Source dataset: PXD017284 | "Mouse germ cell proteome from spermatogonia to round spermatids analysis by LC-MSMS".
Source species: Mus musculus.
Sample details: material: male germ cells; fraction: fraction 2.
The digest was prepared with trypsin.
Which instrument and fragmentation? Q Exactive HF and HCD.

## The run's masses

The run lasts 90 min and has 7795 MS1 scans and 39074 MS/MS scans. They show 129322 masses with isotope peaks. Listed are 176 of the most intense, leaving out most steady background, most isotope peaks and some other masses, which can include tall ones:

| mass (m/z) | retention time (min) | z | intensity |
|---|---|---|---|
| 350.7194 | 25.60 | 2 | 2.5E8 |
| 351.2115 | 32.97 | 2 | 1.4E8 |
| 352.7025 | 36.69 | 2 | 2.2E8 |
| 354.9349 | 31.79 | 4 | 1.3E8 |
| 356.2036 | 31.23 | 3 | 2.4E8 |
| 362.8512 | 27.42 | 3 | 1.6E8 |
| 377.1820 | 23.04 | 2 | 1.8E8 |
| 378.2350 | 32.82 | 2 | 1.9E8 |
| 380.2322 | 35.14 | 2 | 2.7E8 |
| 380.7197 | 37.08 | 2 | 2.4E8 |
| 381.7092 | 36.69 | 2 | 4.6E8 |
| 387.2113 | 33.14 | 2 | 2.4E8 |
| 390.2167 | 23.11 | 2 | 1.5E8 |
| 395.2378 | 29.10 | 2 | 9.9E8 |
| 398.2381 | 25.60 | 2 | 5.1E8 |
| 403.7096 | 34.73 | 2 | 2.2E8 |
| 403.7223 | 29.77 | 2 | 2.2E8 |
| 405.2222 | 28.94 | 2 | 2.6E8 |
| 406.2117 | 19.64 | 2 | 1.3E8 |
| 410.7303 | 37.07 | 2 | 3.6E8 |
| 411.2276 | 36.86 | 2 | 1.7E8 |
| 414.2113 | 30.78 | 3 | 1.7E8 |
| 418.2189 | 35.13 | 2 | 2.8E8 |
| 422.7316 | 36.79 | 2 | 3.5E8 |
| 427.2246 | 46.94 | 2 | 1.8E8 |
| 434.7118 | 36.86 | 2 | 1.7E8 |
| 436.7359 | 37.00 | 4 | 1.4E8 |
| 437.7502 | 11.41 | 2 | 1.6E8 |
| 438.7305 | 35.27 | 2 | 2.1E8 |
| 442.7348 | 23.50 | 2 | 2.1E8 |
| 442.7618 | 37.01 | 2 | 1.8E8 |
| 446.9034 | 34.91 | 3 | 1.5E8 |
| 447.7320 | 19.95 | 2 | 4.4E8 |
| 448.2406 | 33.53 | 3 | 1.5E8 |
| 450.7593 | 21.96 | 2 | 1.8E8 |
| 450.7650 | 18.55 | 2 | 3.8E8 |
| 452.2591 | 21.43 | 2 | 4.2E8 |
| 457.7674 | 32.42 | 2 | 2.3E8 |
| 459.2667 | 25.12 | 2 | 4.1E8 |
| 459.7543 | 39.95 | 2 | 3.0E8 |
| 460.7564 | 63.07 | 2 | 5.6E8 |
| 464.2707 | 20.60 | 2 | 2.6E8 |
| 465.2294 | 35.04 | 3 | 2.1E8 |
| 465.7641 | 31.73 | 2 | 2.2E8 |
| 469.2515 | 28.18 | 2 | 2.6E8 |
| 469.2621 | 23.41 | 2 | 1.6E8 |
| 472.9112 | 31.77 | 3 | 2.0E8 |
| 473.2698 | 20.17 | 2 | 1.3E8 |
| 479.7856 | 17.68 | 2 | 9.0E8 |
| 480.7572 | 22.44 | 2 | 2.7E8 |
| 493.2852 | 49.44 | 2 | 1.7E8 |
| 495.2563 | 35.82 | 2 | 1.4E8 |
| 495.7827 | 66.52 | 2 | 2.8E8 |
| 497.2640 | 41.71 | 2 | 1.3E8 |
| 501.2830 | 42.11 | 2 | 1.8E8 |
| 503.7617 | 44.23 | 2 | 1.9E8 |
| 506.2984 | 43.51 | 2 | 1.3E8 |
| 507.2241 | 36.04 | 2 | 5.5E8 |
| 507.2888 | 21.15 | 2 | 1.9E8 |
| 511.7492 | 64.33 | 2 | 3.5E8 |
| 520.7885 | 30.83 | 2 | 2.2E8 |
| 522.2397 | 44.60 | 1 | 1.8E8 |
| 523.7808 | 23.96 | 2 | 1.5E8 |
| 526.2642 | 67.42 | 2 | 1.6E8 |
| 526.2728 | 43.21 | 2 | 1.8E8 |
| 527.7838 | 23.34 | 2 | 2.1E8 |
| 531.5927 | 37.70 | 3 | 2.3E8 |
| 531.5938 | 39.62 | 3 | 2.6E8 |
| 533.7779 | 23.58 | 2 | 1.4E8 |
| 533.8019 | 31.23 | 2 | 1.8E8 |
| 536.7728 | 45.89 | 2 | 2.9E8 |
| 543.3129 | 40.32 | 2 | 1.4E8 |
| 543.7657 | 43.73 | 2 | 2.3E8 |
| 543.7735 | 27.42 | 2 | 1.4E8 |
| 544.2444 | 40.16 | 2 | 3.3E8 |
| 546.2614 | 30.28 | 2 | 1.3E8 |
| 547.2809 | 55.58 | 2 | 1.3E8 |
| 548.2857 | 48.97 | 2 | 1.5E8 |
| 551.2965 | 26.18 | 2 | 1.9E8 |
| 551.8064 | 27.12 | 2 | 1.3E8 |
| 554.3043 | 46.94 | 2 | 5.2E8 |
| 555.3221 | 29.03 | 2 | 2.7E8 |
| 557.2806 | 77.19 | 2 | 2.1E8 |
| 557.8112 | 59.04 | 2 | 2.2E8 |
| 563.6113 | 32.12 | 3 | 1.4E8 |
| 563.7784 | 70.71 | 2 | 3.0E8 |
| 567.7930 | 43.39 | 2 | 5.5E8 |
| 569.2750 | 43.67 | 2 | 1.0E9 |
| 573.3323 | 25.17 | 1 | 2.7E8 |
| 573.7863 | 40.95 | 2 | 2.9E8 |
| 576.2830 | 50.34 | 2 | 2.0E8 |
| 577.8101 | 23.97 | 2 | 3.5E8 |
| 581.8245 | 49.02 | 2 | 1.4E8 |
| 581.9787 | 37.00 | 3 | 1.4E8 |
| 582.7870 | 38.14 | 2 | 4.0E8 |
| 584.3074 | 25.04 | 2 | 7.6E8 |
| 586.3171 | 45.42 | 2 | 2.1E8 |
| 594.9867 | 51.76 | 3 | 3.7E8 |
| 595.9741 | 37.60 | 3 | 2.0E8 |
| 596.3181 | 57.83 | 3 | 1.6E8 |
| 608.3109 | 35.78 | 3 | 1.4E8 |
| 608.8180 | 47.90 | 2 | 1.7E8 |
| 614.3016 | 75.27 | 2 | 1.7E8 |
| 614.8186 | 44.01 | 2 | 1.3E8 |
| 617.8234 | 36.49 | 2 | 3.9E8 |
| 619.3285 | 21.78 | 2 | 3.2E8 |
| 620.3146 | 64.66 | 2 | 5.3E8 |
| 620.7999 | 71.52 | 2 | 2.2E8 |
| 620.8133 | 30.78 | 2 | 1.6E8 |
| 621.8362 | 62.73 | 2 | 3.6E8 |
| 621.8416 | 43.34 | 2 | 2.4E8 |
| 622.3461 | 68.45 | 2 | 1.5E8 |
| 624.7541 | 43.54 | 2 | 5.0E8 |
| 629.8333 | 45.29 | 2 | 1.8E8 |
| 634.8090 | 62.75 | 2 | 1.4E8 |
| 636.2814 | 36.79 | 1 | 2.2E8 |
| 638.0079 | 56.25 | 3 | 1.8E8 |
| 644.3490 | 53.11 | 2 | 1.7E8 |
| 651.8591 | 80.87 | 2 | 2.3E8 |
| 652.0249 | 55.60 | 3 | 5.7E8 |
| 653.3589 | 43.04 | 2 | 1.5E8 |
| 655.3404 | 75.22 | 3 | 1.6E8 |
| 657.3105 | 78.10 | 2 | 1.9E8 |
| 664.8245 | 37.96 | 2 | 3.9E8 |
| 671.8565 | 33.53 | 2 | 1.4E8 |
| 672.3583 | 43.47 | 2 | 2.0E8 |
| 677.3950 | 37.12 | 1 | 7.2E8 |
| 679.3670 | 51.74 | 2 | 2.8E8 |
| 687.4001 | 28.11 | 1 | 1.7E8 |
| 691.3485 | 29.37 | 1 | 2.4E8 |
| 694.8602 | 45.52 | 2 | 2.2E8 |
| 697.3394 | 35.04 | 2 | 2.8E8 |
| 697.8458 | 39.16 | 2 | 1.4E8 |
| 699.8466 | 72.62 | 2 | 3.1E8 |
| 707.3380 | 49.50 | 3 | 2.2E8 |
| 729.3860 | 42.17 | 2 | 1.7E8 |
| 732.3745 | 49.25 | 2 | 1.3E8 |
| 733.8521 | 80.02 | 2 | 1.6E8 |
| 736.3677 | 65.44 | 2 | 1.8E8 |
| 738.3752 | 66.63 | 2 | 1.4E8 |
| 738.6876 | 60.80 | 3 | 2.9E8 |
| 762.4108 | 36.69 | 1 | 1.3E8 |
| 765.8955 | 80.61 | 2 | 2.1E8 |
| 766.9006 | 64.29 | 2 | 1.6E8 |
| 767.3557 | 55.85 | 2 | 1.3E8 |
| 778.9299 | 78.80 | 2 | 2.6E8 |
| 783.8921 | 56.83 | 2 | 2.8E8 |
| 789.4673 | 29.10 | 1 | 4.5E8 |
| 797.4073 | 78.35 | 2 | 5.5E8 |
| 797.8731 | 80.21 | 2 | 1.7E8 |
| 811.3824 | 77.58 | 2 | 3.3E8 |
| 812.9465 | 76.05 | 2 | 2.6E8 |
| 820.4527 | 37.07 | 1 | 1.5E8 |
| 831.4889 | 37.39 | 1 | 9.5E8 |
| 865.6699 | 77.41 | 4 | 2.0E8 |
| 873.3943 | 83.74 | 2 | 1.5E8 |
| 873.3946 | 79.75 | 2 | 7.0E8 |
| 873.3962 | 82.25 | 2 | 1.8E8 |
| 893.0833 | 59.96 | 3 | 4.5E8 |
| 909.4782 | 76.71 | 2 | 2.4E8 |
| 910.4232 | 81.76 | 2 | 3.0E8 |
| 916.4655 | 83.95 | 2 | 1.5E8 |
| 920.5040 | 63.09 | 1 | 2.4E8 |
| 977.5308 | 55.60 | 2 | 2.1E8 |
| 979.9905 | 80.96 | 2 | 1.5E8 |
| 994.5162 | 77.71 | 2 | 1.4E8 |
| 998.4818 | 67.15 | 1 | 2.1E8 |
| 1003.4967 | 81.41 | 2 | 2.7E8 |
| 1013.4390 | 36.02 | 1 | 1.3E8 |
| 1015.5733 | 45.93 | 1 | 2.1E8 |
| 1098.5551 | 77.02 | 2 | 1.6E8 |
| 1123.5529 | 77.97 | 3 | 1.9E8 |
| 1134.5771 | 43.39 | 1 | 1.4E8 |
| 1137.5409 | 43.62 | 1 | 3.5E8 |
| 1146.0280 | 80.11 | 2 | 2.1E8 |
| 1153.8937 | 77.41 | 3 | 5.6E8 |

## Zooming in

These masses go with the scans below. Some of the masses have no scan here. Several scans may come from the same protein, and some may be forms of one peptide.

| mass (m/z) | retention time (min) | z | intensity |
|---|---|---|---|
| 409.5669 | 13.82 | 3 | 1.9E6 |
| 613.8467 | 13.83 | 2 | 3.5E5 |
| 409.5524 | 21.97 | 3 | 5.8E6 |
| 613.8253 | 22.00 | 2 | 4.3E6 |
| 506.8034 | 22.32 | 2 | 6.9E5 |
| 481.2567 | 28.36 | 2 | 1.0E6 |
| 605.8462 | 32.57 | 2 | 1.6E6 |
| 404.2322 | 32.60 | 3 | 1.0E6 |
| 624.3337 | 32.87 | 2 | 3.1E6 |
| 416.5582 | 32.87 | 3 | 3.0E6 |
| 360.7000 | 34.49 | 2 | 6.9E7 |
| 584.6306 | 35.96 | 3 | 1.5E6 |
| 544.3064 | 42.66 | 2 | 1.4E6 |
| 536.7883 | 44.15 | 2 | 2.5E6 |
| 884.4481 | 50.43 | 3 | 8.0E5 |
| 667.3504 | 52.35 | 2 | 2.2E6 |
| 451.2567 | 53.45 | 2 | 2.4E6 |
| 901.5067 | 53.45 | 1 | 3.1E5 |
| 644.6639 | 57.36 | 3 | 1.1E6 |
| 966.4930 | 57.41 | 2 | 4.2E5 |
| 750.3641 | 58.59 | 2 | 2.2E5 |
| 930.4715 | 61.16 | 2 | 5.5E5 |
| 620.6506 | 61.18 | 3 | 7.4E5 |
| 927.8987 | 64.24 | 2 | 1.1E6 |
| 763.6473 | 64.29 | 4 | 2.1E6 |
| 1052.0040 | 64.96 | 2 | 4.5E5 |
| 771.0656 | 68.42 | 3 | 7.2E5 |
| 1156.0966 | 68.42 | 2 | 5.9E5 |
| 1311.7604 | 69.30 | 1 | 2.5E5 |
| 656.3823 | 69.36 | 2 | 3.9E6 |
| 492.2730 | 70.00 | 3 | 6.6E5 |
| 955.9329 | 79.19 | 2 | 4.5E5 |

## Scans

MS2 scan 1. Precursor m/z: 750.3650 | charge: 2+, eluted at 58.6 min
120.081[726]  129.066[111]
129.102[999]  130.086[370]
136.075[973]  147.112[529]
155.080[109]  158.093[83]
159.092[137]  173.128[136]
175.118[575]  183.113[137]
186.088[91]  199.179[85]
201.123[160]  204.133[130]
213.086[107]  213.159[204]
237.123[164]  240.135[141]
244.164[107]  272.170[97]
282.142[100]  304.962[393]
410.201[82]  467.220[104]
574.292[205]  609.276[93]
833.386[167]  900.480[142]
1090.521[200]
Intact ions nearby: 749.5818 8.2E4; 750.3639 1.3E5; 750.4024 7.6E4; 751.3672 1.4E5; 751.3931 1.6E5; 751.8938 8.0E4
Call: [Gln->pyro-Glu]-QGLQGSLC[Carbamidomethyl]VAEQAR [90%]
Assignments:
ion	m/z
y1	175.118
y5	574.292
y7	833.386
y10	1090.521
b3	282.142
b4	410.201
b5	467.220
y1-NH3	158.093

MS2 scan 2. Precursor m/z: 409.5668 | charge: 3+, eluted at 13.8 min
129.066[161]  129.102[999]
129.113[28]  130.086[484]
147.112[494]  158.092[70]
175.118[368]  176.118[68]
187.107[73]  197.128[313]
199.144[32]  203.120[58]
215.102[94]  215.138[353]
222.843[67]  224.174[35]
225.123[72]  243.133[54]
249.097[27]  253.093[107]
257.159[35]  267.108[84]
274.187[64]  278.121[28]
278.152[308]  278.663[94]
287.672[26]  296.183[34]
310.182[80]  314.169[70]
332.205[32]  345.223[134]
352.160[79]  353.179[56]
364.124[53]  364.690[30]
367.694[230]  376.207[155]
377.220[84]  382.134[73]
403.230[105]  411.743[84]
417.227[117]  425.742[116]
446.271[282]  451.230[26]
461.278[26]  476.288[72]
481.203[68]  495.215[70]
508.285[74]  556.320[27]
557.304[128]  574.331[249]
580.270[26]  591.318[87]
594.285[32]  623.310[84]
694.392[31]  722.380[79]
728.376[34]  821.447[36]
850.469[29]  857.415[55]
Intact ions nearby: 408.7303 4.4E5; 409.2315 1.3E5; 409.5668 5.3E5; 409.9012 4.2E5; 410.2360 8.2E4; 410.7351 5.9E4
Call: KKIEHDVVMK [99%]
Assignments:
ion	m/z
y1	147.112
y2	278.152
y3	377.220
y4	476.288
y5	591.318
y6	728.376
y6^2	364.690
y7	857.415
b2^2	129.102
b6^2	376.207
b7	850.469
b7^2	425.742
y1-NH3	130.086
b5-NH3^2	310.182
b6-NH3^2	367.694
b7-NH3^2	417.227
int(DV-CO)	187.107
int(VV)	199.144
int(DV)	215.102
int(IE-CO)	215.138
int(IE-H2O)	225.123
int(IE)	243.133
int(EH-H2O)	249.097
int(HD)	253.093
int(EH)	267.108
int(DVV)	314.169
int(HDV)	352.160
int(EHD-H2O)	364.124
int(EHD)	382.134
int(HDVV)	451.230
int(EHDV)	481.203
int(IEHD)	495.215
int(KIEH)	508.285

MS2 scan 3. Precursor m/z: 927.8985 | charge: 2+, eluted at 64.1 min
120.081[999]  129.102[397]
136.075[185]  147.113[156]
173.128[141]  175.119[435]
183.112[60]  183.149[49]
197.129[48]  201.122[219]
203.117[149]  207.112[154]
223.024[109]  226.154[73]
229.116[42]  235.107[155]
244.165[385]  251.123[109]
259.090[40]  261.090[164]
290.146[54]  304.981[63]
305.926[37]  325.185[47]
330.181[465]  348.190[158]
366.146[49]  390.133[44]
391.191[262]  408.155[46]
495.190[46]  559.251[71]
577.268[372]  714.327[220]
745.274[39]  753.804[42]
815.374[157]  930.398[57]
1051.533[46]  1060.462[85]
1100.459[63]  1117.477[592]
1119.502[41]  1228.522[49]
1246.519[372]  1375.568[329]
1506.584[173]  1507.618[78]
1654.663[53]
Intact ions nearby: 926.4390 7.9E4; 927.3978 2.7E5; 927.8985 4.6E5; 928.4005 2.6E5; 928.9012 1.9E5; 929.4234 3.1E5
Call: ISFMEEGMNTHWTDR via the M+1 peak [99%]
Assignments:
ion	m/z
y1	175.119
y2	290.146
y3	391.191
y4	577.268
y5	714.327
y6	815.374
y8	1060.462
y9	1117.477
y10	1246.519
y11	1375.568
y12^2	753.804
b2	201.122
b3	348.190
y9-NH3	1100.459
b2-H2O	183.112
b3-H2O	330.181
a2	173.128
int(SF-CO)	207.112
int(SF)	235.107
int(EE)	259.090
int(ME)	261.090
int(SFM)	366.146
int(MEE)	390.133
int(FME)	408.155
int(SFME)	495.190
F immonium	120.081

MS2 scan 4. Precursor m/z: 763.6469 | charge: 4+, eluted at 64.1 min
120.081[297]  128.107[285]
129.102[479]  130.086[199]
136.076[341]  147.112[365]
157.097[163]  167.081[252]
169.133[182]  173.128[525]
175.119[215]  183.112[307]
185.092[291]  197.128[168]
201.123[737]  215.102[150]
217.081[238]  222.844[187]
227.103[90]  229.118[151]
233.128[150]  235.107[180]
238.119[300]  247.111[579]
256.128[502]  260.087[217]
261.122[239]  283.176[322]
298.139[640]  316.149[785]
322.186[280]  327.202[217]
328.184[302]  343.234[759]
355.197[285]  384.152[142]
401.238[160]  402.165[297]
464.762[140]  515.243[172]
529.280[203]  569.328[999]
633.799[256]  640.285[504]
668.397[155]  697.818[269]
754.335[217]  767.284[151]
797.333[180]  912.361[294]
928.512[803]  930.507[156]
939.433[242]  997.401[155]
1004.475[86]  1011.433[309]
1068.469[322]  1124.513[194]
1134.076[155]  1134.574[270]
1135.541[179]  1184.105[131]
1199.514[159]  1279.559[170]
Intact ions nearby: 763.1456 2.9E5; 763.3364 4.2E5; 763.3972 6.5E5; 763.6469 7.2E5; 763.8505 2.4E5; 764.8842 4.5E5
Call: VTDLPSAVTADQESHKVETLPYVPEPVK via the M+2 peak [90%]
Assignments:
ion	m/z
y1	147.112
y3	343.234
y5	569.328
y6	668.397
y8	928.512
y8^2	464.762
y20^2	1134.076
b2	201.123
b3	316.149
y1-H2O	129.102
y1-NH3	130.086
b2-H2O	183.112
b3-H2O	298.139
a2	173.128
int(PSA-H2O)	238.119
int(PSA)	256.128
int(PSAV)	355.197
Y immonium	136.076
y20^2 M+1	1134.574

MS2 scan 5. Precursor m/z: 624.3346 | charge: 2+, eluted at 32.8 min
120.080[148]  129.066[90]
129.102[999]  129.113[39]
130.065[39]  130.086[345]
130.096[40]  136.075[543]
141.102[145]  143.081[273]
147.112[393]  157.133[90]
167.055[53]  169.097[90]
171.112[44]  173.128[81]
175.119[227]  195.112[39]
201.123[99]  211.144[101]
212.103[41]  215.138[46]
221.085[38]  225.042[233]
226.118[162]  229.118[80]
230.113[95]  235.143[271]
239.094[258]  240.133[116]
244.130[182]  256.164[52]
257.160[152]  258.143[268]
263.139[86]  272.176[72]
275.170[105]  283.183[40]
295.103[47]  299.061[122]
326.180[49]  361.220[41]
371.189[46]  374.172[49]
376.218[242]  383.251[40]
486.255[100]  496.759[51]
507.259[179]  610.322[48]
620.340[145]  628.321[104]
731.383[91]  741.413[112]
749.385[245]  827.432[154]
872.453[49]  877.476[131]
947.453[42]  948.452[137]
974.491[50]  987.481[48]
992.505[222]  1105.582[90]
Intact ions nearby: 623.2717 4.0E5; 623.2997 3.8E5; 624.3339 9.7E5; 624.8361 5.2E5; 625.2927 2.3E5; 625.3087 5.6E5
Call: AALDKELMTQK [99%]
Assignments:
ion	m/z
y1	147.112
y2	275.170
y3	376.218
y4	507.259
y5	620.340
y6	749.385
y7	877.476
y8	992.505
y8^2	496.759
y9	1105.582
b2	143.081
b3	256.164
b4	371.189
b6	628.321
b7	741.413
b8	872.453
y1-H2O	129.102
y1-NH3	130.086
y2-H2O	257.160
y2-NH3	258.143
y6-H2O	731.383
y8-H2O	974.491
b6-H2O	610.322
int(ELM)	374.172
int(LDKE)	486.255

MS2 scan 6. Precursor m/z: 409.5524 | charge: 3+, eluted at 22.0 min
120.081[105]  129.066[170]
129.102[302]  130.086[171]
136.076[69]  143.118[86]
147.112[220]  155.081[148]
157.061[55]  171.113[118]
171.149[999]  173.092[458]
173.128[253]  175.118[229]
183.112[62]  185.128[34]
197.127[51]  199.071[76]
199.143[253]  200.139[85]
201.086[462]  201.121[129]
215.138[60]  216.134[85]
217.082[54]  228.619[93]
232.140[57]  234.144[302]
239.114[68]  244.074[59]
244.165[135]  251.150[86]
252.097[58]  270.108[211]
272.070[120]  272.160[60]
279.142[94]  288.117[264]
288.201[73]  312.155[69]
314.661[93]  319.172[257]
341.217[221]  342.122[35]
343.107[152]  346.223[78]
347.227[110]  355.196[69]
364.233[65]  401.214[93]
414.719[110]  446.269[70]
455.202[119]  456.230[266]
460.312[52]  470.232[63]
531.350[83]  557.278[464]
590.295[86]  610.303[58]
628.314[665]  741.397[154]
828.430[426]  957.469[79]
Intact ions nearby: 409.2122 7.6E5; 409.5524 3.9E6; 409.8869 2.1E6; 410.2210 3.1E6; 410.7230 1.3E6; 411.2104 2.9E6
Call: VVAESLATHSGR [99%]
Assignments:
ion	m/z
y1	175.118
y2	232.140
y3	319.172
y4	456.230
y4^2	228.619
y5	557.278
y5^2	279.142
y6	628.314
y6^2	314.661
y7	741.397
y8	828.430
y8^2	414.719
y9	957.469
b2	199.143
y6-H2O	610.303
y9-H2O^2	470.232
a2	171.149
int(VA-CO)	143.118
int(AT-H2O)	155.081
int(VA)	171.113
int(AT)	173.092
int(SL-CO)	173.128
int(SL-H2O)	183.112
int(LA)	185.128
int(ES-H2O)	199.071
int(AE)	201.086
int(SL)	201.121
int(ES)	217.082
int(TH)	239.114
int(AES-H2O)	270.108
int(SLA)	272.160
int(AES)	288.117

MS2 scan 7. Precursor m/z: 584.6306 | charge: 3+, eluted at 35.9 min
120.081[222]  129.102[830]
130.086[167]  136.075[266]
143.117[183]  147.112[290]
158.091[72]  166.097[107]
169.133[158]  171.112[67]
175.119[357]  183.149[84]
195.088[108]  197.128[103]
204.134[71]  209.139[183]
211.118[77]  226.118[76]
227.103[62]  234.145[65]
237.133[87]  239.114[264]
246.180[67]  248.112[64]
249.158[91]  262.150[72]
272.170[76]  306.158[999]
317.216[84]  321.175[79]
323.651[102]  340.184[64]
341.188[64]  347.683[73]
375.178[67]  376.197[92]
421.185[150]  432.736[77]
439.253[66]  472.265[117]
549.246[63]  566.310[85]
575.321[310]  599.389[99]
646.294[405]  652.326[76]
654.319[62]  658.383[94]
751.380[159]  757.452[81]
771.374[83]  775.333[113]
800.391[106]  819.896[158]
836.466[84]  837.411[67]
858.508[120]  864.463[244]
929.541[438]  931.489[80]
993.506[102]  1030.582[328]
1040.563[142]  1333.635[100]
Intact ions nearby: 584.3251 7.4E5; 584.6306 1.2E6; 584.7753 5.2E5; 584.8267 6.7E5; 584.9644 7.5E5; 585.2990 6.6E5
Call: DRSWTELIVNHEPR [99%]
Assignments:
ion	m/z
y1	175.119
y2	272.170
y5	652.326
y6	751.380
y6^2	376.197
y7	864.463
y7^2	432.736
b5	646.294
b5^2	323.651
b6	775.333
y1-NH3	158.091

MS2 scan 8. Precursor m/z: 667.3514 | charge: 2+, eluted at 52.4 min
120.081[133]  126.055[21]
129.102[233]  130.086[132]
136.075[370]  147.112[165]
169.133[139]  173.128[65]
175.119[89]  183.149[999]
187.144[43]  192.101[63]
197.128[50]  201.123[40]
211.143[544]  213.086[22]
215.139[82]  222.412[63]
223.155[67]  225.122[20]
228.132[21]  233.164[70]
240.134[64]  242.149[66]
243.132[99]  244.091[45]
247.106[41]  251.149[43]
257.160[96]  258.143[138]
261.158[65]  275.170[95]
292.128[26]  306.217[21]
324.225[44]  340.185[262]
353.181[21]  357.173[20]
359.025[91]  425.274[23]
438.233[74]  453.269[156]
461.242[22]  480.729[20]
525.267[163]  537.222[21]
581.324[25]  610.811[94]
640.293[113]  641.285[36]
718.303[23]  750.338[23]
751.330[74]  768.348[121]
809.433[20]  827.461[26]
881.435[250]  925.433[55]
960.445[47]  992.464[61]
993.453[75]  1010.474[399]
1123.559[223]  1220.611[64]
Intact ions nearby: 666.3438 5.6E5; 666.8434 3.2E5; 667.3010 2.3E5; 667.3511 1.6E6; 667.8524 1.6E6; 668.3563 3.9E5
Call: LPIELQDSYQK [99%]
Assignments:
ion	m/z
y1	147.112
y2	275.170
y3	438.233
y4	525.267
y5	640.293
y6	768.348
y7	881.435
y8	1010.474
y9	1123.559
y10	1220.611
y10^2	610.811
b2	211.143
b3	324.225
b4	453.269
b7	809.433
y1-H2O	129.102
y1-NH3	130.086
y2-H2O	257.160
y2-NH3	258.143
y6-H2O	750.338
y6-NH3	751.330
y8-H2O	992.464
y8-NH3	993.453
b3-H2O	306.217
a2	183.149
a4	425.274
int(IE-CO)	215.139
int(IE-H2O)	225.122
int(LQ)	242.149
int(IE)	243.132
int(QD)	244.091
int(YQ)	292.128
int(PIE)	340.185
int(LQD)	357.173
int(PIELQ)	581.324
Y immonium	136.075

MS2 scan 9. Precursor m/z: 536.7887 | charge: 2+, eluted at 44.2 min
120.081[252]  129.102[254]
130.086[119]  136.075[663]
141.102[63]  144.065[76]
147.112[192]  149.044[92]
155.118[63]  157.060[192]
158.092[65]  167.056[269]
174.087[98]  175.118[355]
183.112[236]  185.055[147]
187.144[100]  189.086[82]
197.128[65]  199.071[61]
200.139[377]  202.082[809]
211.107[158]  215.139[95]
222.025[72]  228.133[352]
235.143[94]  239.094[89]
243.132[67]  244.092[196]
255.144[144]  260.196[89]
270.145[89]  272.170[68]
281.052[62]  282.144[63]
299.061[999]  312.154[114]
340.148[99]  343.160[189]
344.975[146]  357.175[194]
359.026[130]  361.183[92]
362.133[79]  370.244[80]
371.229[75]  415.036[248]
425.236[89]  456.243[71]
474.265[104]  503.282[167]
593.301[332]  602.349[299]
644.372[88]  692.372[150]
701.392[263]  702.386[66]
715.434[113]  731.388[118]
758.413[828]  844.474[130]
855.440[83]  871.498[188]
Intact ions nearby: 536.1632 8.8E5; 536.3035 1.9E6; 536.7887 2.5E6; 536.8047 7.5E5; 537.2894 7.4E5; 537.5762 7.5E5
Call: SNIGGGLLADR [99%]
Assignments:
ion	m/z
y1	175.118
y3	361.183
y4	474.265
y6	644.372
y7	701.392
y8	758.413
y9	871.498
b2	202.082
y1-NH3	158.092
b2-NH3	185.055
a2	174.087
int(IGG)	228.133

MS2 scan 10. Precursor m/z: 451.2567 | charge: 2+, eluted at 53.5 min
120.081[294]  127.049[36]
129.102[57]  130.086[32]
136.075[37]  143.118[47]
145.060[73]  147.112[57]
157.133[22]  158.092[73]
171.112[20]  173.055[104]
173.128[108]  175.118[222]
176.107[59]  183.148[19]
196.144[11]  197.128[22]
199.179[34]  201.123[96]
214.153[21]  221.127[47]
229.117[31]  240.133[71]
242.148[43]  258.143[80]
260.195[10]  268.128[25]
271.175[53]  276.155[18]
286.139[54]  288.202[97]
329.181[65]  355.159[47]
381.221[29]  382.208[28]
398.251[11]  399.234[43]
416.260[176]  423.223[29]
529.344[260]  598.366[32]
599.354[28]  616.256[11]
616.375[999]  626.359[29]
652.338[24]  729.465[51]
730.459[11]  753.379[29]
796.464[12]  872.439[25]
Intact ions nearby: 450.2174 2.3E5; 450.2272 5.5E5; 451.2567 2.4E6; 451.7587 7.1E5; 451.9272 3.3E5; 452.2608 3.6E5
Call: DGLSLQLR [99%]
Assignments:
ion	m/z
y1	175.118
y2	288.202
y3	416.260
y4	529.344
y5	616.375
y6	729.465
b2	173.055
b3	286.139
y1-NH3	158.092
y2-NH3	271.175
y3-H2O	398.251
y3-NH3	399.234
y5-H2O	598.366
y5-NH3	599.354
b3-H2O	268.128
b4-H2O	355.159
a2	145.060
a3	258.143
int(GL-CO)	143.118
int(GL)	171.112
int(LS-CO)	173.128
int(LS)	201.123
int(LQ-CO)	214.153
int(LQ)	242.148
int(SLQ)	329.181

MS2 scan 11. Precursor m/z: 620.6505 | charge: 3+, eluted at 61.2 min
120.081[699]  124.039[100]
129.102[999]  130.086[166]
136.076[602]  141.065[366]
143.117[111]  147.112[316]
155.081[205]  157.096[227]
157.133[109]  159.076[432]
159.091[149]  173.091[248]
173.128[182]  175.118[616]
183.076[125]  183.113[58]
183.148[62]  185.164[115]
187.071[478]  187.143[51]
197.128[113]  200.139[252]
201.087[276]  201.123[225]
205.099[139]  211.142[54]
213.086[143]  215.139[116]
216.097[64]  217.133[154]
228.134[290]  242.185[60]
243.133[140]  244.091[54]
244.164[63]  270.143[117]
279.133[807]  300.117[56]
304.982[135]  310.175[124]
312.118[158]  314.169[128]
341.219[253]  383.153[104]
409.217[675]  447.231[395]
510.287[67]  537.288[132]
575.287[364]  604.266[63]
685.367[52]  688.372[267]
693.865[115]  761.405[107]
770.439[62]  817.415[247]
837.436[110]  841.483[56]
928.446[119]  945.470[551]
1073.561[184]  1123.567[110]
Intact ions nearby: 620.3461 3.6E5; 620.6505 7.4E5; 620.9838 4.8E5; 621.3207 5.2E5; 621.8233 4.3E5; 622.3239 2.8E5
Call: GESSLEALKQELQGSQR [99%]
Assignments:
ion	m/z
y1	175.118
y4	447.231
y5	575.287
y6	688.372
y7	817.415
y8	945.470
y9	1073.561
y9^2	537.288
y12^2	693.865
y15^2	837.436
b2	187.071
y8-NH3	928.446
a2	159.076
int(LEA)	314.169

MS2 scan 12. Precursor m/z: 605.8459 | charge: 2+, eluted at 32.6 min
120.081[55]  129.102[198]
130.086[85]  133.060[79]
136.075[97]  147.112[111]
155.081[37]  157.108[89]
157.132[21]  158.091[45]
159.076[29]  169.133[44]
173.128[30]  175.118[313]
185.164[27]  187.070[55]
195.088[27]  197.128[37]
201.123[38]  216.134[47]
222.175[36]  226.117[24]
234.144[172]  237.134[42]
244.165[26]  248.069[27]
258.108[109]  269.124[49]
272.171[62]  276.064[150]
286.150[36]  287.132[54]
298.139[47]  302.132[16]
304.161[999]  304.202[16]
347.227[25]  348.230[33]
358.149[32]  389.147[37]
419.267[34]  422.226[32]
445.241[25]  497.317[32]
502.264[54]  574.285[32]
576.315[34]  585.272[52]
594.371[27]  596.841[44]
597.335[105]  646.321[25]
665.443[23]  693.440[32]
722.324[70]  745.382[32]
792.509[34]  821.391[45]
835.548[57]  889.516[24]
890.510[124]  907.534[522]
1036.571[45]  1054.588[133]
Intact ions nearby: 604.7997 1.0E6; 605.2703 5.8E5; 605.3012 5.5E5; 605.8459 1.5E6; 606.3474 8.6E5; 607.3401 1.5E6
Call: RPVIQVVDER [99%]
Assignments:
ion	m/z
y1	175.118
y2	304.161
y6	745.382
y9	1054.588
b5	594.371
b6	693.440
b6^2	347.227
b7	792.509
b8	907.534
b9	1036.571
y1-H2O	157.108
y1-NH3	158.091
y2-H2O	286.150
y2-NH3	287.132
b2-NH3	237.134
b8-H2O	889.516
b8-NH3	890.510
a6	665.443
p-H2O^2	596.841
p-NH3^2	597.335
int(PV-CO)	169.133
int(PV)	197.128

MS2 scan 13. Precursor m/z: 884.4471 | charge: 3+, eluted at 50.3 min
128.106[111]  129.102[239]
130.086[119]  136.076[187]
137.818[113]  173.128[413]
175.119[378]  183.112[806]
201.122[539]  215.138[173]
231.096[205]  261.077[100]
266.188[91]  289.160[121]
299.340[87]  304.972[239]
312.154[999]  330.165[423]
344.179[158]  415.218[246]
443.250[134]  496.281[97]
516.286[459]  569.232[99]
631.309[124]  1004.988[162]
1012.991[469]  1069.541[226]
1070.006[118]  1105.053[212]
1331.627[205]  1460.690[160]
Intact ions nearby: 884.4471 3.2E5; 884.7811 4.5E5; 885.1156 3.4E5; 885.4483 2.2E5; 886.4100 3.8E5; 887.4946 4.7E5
Call: VTELALSVEHLQNQNSEKDQVNR [90%]
Assignments:
ion	m/z
y1	175.119
y2	289.160
y4	516.286
y5	631.309
y11	1331.627
y17^2	1012.991
y18^2	1069.541
y19^2	1105.053
b2	201.122
b3	330.165
b4	443.250
b2-H2O	183.112
b3-H2O	312.154
b5-H2O	496.281
a2	173.128
int(TE)	231.096
int(TEL)	344.179
int(TELA)	415.218

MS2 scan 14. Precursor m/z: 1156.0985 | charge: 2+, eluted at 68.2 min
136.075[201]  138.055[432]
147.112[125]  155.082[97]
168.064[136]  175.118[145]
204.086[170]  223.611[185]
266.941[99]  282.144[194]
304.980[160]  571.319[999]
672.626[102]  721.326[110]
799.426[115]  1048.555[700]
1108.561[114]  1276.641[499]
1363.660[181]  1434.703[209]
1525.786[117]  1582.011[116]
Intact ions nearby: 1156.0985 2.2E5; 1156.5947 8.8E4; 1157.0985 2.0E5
Call: SQPPSPGLIASPAPPDLDPEAVR [90%]
Assignments:
ion	m/z
y1	175.118
y5	571.319
y7	799.426
y10	1108.561
y12	1276.641
y13	1363.660
y14	1434.703
y21^2	1048.555
int(PG)	155.082
int(PPS)	282.144

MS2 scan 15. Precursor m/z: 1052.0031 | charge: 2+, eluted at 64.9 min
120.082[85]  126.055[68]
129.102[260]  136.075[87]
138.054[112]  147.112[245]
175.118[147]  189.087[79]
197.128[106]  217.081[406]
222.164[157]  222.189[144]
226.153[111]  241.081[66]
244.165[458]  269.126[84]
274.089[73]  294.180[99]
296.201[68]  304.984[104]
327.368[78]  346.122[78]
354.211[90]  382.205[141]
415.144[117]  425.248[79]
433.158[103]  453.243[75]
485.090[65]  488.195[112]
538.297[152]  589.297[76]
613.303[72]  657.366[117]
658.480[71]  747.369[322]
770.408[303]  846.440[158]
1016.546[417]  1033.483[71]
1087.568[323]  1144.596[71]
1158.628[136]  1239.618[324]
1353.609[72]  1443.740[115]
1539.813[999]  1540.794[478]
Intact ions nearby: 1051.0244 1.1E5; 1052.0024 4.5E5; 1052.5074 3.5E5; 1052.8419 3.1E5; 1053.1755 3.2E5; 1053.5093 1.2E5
Call: SEESMPGGGLAAGLVSANSNVR [99%]
Assignments:
ion	m/z
y1	175.118
y5	589.297
y7	747.369
y8	846.440
y10	1016.546
y11	1087.568
y12	1158.628
y17	1539.813
y17^2	770.408
b2	217.081
b3	346.122
b4	433.158
b4-H2O	415.144
a2	189.087
int(PGGGL)	382.205
int(PGGGLA)	453.243

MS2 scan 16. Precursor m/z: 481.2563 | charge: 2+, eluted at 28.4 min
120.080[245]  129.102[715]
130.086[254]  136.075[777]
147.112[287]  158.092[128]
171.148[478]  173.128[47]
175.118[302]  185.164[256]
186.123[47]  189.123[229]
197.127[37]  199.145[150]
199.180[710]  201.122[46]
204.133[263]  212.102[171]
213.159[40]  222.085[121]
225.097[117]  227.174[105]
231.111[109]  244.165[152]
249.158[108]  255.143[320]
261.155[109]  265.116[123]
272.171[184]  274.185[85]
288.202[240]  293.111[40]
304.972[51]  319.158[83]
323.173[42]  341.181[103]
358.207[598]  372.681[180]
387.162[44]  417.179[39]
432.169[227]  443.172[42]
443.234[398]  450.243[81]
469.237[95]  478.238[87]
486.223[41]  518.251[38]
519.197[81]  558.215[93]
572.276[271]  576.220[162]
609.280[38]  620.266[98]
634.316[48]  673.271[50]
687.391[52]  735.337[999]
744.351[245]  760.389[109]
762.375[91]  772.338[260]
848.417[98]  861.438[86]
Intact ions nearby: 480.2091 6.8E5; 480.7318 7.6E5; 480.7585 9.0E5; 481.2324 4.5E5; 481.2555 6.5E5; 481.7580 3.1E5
Call: LIYEGNPR [99%]
Assignments:
ion	m/z
y1	175.118
y2	272.171
y4	443.234
y5	572.276
y6	735.337
y7	848.417
b2	227.174
y1-NH3	158.092
y2-NH3	255.143
a2	199.180
Y immonium	136.075

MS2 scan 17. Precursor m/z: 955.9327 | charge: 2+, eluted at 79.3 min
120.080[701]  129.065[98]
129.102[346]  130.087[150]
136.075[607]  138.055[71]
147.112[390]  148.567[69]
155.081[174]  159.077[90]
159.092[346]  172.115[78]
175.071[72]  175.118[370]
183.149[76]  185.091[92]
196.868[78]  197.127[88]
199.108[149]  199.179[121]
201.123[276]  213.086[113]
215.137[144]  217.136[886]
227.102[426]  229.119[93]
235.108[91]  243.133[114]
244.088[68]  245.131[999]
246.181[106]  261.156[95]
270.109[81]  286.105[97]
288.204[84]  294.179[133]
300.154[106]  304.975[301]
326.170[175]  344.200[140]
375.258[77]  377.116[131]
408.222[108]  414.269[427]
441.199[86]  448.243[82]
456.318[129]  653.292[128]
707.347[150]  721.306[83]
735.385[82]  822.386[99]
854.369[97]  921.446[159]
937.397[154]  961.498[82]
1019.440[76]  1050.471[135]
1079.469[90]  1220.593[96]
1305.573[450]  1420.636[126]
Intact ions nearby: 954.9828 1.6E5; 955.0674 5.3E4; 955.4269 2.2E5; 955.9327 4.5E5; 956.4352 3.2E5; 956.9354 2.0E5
Call: MLVFDPEEC[Carbamidomethyl]DGGFPGLK [90%]
Assignments:
ion	m/z
y1	147.112
y4	414.269
y10	1079.469
y12	1305.573
y12^2	653.292
b2	245.131
b3	344.200
y1-H2O	129.102
y1-NH3	130.087
a2	217.136
F immonium	120.080

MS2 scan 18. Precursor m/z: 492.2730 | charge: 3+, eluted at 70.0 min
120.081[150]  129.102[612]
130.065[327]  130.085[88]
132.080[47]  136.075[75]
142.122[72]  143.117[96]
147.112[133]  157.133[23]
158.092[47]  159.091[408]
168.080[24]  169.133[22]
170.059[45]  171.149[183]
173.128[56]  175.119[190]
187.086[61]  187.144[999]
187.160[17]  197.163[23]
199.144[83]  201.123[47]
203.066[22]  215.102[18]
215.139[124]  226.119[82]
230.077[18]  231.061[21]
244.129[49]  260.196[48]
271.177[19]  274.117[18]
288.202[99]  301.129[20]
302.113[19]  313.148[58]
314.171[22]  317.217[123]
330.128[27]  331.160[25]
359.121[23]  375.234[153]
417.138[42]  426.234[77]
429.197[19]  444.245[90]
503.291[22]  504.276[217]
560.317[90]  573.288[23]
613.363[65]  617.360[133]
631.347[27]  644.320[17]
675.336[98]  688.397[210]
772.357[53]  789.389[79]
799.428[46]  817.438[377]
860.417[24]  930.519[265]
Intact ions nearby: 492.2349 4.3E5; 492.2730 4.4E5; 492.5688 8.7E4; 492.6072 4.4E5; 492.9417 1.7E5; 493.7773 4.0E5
Call: TLSDKLEALESLR [99%]
Assignments:
ion	m/z
y1	175.119
y2	288.202
y3	375.234
y4	504.276
y5	617.360
y6	688.397
y7	817.438
y8	930.519
b2	215.139
y1-NH3	158.092
y2-NH3	271.177
y4-NH3^2	244.129
y7-H2O	799.428
a2	187.144
int(LS-CO)	173.128
int(LS)	201.123
int(SD)	203.066
int(SDK-H2O)	313.148
int(SDK)	331.160
int(LSDK)	444.245
Probable co-eluting peptide: VVDDWANDGWGLK/3 at m/z 492.23, with y1 147.112, b2 199.144, y2 260.196, b3 314.171, y3 317.217, b4 429.197, y5 560.317, y7 789.389

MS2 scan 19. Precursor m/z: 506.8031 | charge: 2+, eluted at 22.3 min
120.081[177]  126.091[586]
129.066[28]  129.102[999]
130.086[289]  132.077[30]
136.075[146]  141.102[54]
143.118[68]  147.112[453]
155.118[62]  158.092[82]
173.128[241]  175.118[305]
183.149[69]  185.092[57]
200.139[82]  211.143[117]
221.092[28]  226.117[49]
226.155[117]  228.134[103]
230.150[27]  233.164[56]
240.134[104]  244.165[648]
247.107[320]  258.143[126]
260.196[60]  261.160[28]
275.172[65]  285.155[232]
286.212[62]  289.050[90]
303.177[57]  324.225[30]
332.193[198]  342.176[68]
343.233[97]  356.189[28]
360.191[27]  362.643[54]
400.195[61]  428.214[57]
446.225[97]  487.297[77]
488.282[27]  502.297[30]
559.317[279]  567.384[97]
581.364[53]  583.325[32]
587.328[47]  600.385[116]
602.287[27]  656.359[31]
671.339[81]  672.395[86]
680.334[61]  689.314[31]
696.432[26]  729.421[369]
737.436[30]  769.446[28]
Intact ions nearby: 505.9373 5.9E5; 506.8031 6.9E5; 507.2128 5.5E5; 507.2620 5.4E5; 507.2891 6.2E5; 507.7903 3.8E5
Call: STKEPIIPK [99%]
Assignments:
ion	m/z
y1	147.112
y2	244.165
y5	567.384
y6	696.432
b4	446.225
b6	656.359
b7	769.446
y1-H2O	129.102
y1-NH3	130.086
y2-H2O	226.155
b4-H2O	428.214
int(PII)	324.225

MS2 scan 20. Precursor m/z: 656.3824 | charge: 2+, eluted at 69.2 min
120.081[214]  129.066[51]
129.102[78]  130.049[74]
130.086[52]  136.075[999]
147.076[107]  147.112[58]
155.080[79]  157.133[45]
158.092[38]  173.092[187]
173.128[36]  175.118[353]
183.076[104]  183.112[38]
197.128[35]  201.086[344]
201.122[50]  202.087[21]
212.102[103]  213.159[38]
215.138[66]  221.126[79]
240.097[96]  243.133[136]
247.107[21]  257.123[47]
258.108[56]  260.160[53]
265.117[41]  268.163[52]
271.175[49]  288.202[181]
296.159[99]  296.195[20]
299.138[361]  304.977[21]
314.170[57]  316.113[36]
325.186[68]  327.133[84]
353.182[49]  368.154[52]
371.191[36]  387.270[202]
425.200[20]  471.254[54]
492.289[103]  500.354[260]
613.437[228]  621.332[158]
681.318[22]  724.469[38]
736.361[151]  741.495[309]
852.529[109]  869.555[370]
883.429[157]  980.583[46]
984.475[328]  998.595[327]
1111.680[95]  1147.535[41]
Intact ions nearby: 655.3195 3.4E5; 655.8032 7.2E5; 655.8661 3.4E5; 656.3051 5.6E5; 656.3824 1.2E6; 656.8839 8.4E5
Call: EALEQQILVLR [99%]
Assignments:
ion	m/z
y1	175.118
y2	288.202
y3	387.270
y4	500.354
y5	613.437
y6	741.495
y7	869.555
y8	998.595
y9	1111.680
b2	201.086
b3	314.170
y1-NH3	158.092
y2-NH3	271.175
y6-NH3	724.469
y7-NH3	852.529
y8-H2O	980.583
b2-H2O	183.076
b3-H2O	296.159
b4-H2O	425.200
b6-H2O	681.318
a2	173.092
int(LV)	213.159
int(LE-CO)	215.138
int(EQ-H2O)	240.097
int(LE)	243.133
int(QQ)	257.123
int(EQ)	258.108
int(LEQ-H2O)	353.182
int(LEQ)	371.191
b2 M+1	202.087

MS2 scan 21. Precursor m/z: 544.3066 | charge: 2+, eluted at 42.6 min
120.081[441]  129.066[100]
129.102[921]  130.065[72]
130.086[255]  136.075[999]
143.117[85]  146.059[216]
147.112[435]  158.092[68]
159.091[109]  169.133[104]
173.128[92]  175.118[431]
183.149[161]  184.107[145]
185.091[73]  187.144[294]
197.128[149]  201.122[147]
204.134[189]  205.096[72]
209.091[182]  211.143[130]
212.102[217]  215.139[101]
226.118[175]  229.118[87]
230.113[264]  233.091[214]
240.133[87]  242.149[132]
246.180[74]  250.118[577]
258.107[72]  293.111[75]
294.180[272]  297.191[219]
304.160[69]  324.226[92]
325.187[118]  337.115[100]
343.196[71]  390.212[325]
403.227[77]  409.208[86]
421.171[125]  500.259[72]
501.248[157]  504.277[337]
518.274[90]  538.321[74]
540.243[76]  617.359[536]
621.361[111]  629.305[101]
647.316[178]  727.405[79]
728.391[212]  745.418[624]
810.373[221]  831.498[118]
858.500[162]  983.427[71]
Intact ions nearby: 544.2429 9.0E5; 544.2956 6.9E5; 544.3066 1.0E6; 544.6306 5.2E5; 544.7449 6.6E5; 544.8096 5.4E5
Call: AGTLQLTVER [99%]
Assignments:
ion	m/z
y1	175.118
y2	304.160
y3	403.227
y4	504.277
y5	617.359
y6	745.418
y7	858.500
b2	129.066
b3	230.113
b4	343.196
y1-NH3	158.092
y6-H2O	727.405
y6-NH3	728.391
b3-H2O	212.102
b4-H2O	325.187
Probable co-eluting peptide: NYYEQWGK/2 at m/z 544.24, with y1 147.112, y2 204.134, y3 390.212, y4 518.274, y5 647.316, y6 810.373

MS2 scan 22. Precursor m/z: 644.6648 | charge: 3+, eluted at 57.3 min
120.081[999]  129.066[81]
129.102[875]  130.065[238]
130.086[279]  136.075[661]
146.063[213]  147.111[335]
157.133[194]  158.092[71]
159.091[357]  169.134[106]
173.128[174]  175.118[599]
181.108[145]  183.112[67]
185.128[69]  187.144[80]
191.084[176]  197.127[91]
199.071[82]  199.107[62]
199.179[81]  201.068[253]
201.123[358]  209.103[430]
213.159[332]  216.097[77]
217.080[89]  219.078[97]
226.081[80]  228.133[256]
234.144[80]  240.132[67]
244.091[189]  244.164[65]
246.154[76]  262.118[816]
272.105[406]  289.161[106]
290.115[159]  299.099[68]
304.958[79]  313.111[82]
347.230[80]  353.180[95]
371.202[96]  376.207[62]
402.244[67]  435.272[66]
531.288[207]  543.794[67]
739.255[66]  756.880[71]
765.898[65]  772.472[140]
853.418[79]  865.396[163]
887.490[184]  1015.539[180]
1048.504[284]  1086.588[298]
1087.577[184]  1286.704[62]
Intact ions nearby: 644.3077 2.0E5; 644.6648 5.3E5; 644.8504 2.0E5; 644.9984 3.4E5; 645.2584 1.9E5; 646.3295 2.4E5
Call: MSALNESLAQDKLELNR [99%]
Assignments:
ion	m/z
y1	175.118
y2	289.161
y3	402.244
y4	531.288
y6	772.472
y7	887.490
y8	1015.539
y9	1086.588
y9^2	543.794
y11	1286.704
b2	219.078
b3	290.115
y1-NH3	158.092
b2-H2O	201.068
b3-H2O	272.105
b14-H2O^2	756.880
a2	191.084
a3	262.118

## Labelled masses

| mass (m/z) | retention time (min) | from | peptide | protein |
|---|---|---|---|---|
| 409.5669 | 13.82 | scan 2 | KKIEHDVVMK | D8Ertd738e |
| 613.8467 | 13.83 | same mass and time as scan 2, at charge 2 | KKIEHDVVMK | D8Ertd738e |
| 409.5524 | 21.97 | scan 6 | VVAESLATHSGR | Ahctf1 |
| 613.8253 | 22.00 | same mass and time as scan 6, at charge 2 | VVAESLATHSGR | Ahctf1 |
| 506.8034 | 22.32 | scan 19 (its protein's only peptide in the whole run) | STKEPIIPK | Slf2 (rests on one peptide) |
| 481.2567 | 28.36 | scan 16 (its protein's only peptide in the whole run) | LIYEGNPR | Pyroxd1 (rests on one peptide) |
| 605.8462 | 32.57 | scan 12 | RPVIQVVDER | Kif18b |
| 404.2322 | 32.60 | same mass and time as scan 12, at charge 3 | RPVIQVVDER | Kif18b |
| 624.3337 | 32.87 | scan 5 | AALDKELMTQK | Crocc |
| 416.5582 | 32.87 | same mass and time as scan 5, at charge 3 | AALDKELMTQK | Crocc |
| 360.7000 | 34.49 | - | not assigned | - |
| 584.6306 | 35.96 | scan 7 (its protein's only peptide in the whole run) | DRSWTELIVNHEPR | Il2rg (rests on one peptide) |
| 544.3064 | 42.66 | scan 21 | AGTLQLTVER | Crocc |
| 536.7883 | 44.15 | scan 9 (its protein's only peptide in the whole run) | SNIGGGLLADR | Cenpn (rests on one peptide) |
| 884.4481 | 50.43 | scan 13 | VTELALSVEHLQNQNSEKDQVNR | Crocc |
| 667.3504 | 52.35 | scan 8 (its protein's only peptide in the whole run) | LPIELQDSYQK | Phospho2 (rests on one peptide) |
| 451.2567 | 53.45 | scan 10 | DGLSLQLR | Ralgapa1 |
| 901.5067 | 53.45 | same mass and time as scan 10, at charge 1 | DGLSLQLR | Ralgapa1 |
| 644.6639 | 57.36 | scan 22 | MSALNESLAQDKLELNR | Crocc |
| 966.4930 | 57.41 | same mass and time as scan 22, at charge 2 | MSALNESLAQDKLELNR | Crocc |
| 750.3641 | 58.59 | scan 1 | [Gln->pyro-Glu]-QGLQGSLC[Carbamidomethyl]VAEQAR | Crocc |
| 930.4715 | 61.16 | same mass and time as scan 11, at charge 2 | GESSLEALKQELQGSQR | Crocc |
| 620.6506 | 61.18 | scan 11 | GESSLEALKQELQGSQR | Crocc |
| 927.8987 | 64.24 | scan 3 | ISFMEEGMNTHWTDR via the M+1 peak | Ahctf1 |
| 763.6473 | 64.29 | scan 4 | VTDLPSAVTADQESHKVETLPYVPEPVK via the M+2 peak | Ahctf1 |
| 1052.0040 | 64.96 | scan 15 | SEESMPGGGLAAGLVSANSNVR | Ralgapa1 |
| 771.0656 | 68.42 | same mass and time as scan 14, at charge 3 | SQPPSPGLIASPAPPDLDPEAVR | Crocc |
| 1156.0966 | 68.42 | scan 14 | SQPPSPGLIASPAPPDLDPEAVR | Crocc |
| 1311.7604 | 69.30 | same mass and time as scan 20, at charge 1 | EALEQQILVLR | Crocc |
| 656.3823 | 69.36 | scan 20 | EALEQQILVLR | Crocc |
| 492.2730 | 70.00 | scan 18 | TLSDKLEALESLR | Crocc |
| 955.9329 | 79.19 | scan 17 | MLVFDPEEC[Carbamidomethyl]DGGFPGLK | Kif18b |

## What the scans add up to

- Scans 1, 5, 11, 13, 14, 18, 20, 21 and 22: 9 peptides of Rootletin (Crocc, Q8CJ40). These scans cover residues 401-436, 742-758, 803-827, 963-973, 1335-1351, 1479-1501 and 1693-1702 of its 2009 residues.
- Scans 3, 4 and 6: 3 peptides of Protein ELYS (Ahctf1, Q8CJF7). These scans cover residues 1234-1248, 1296-1307 and 1634-1661 of its 2243 residues.
- Scans 10 and 15: 2 peptides of Ral GTPase-activating protein subunit alpha-1 (Ralgapa1, Q6GYP7). These scans cover residues 1574-1595 and 1654-1661 of its 2035 residues.
- Scans 12 and 17: 2 peptides of Kinesin-like protein KIF18B (Kif18b, Q6PFD6). These scans cover residues 29-55 of its 834 residues.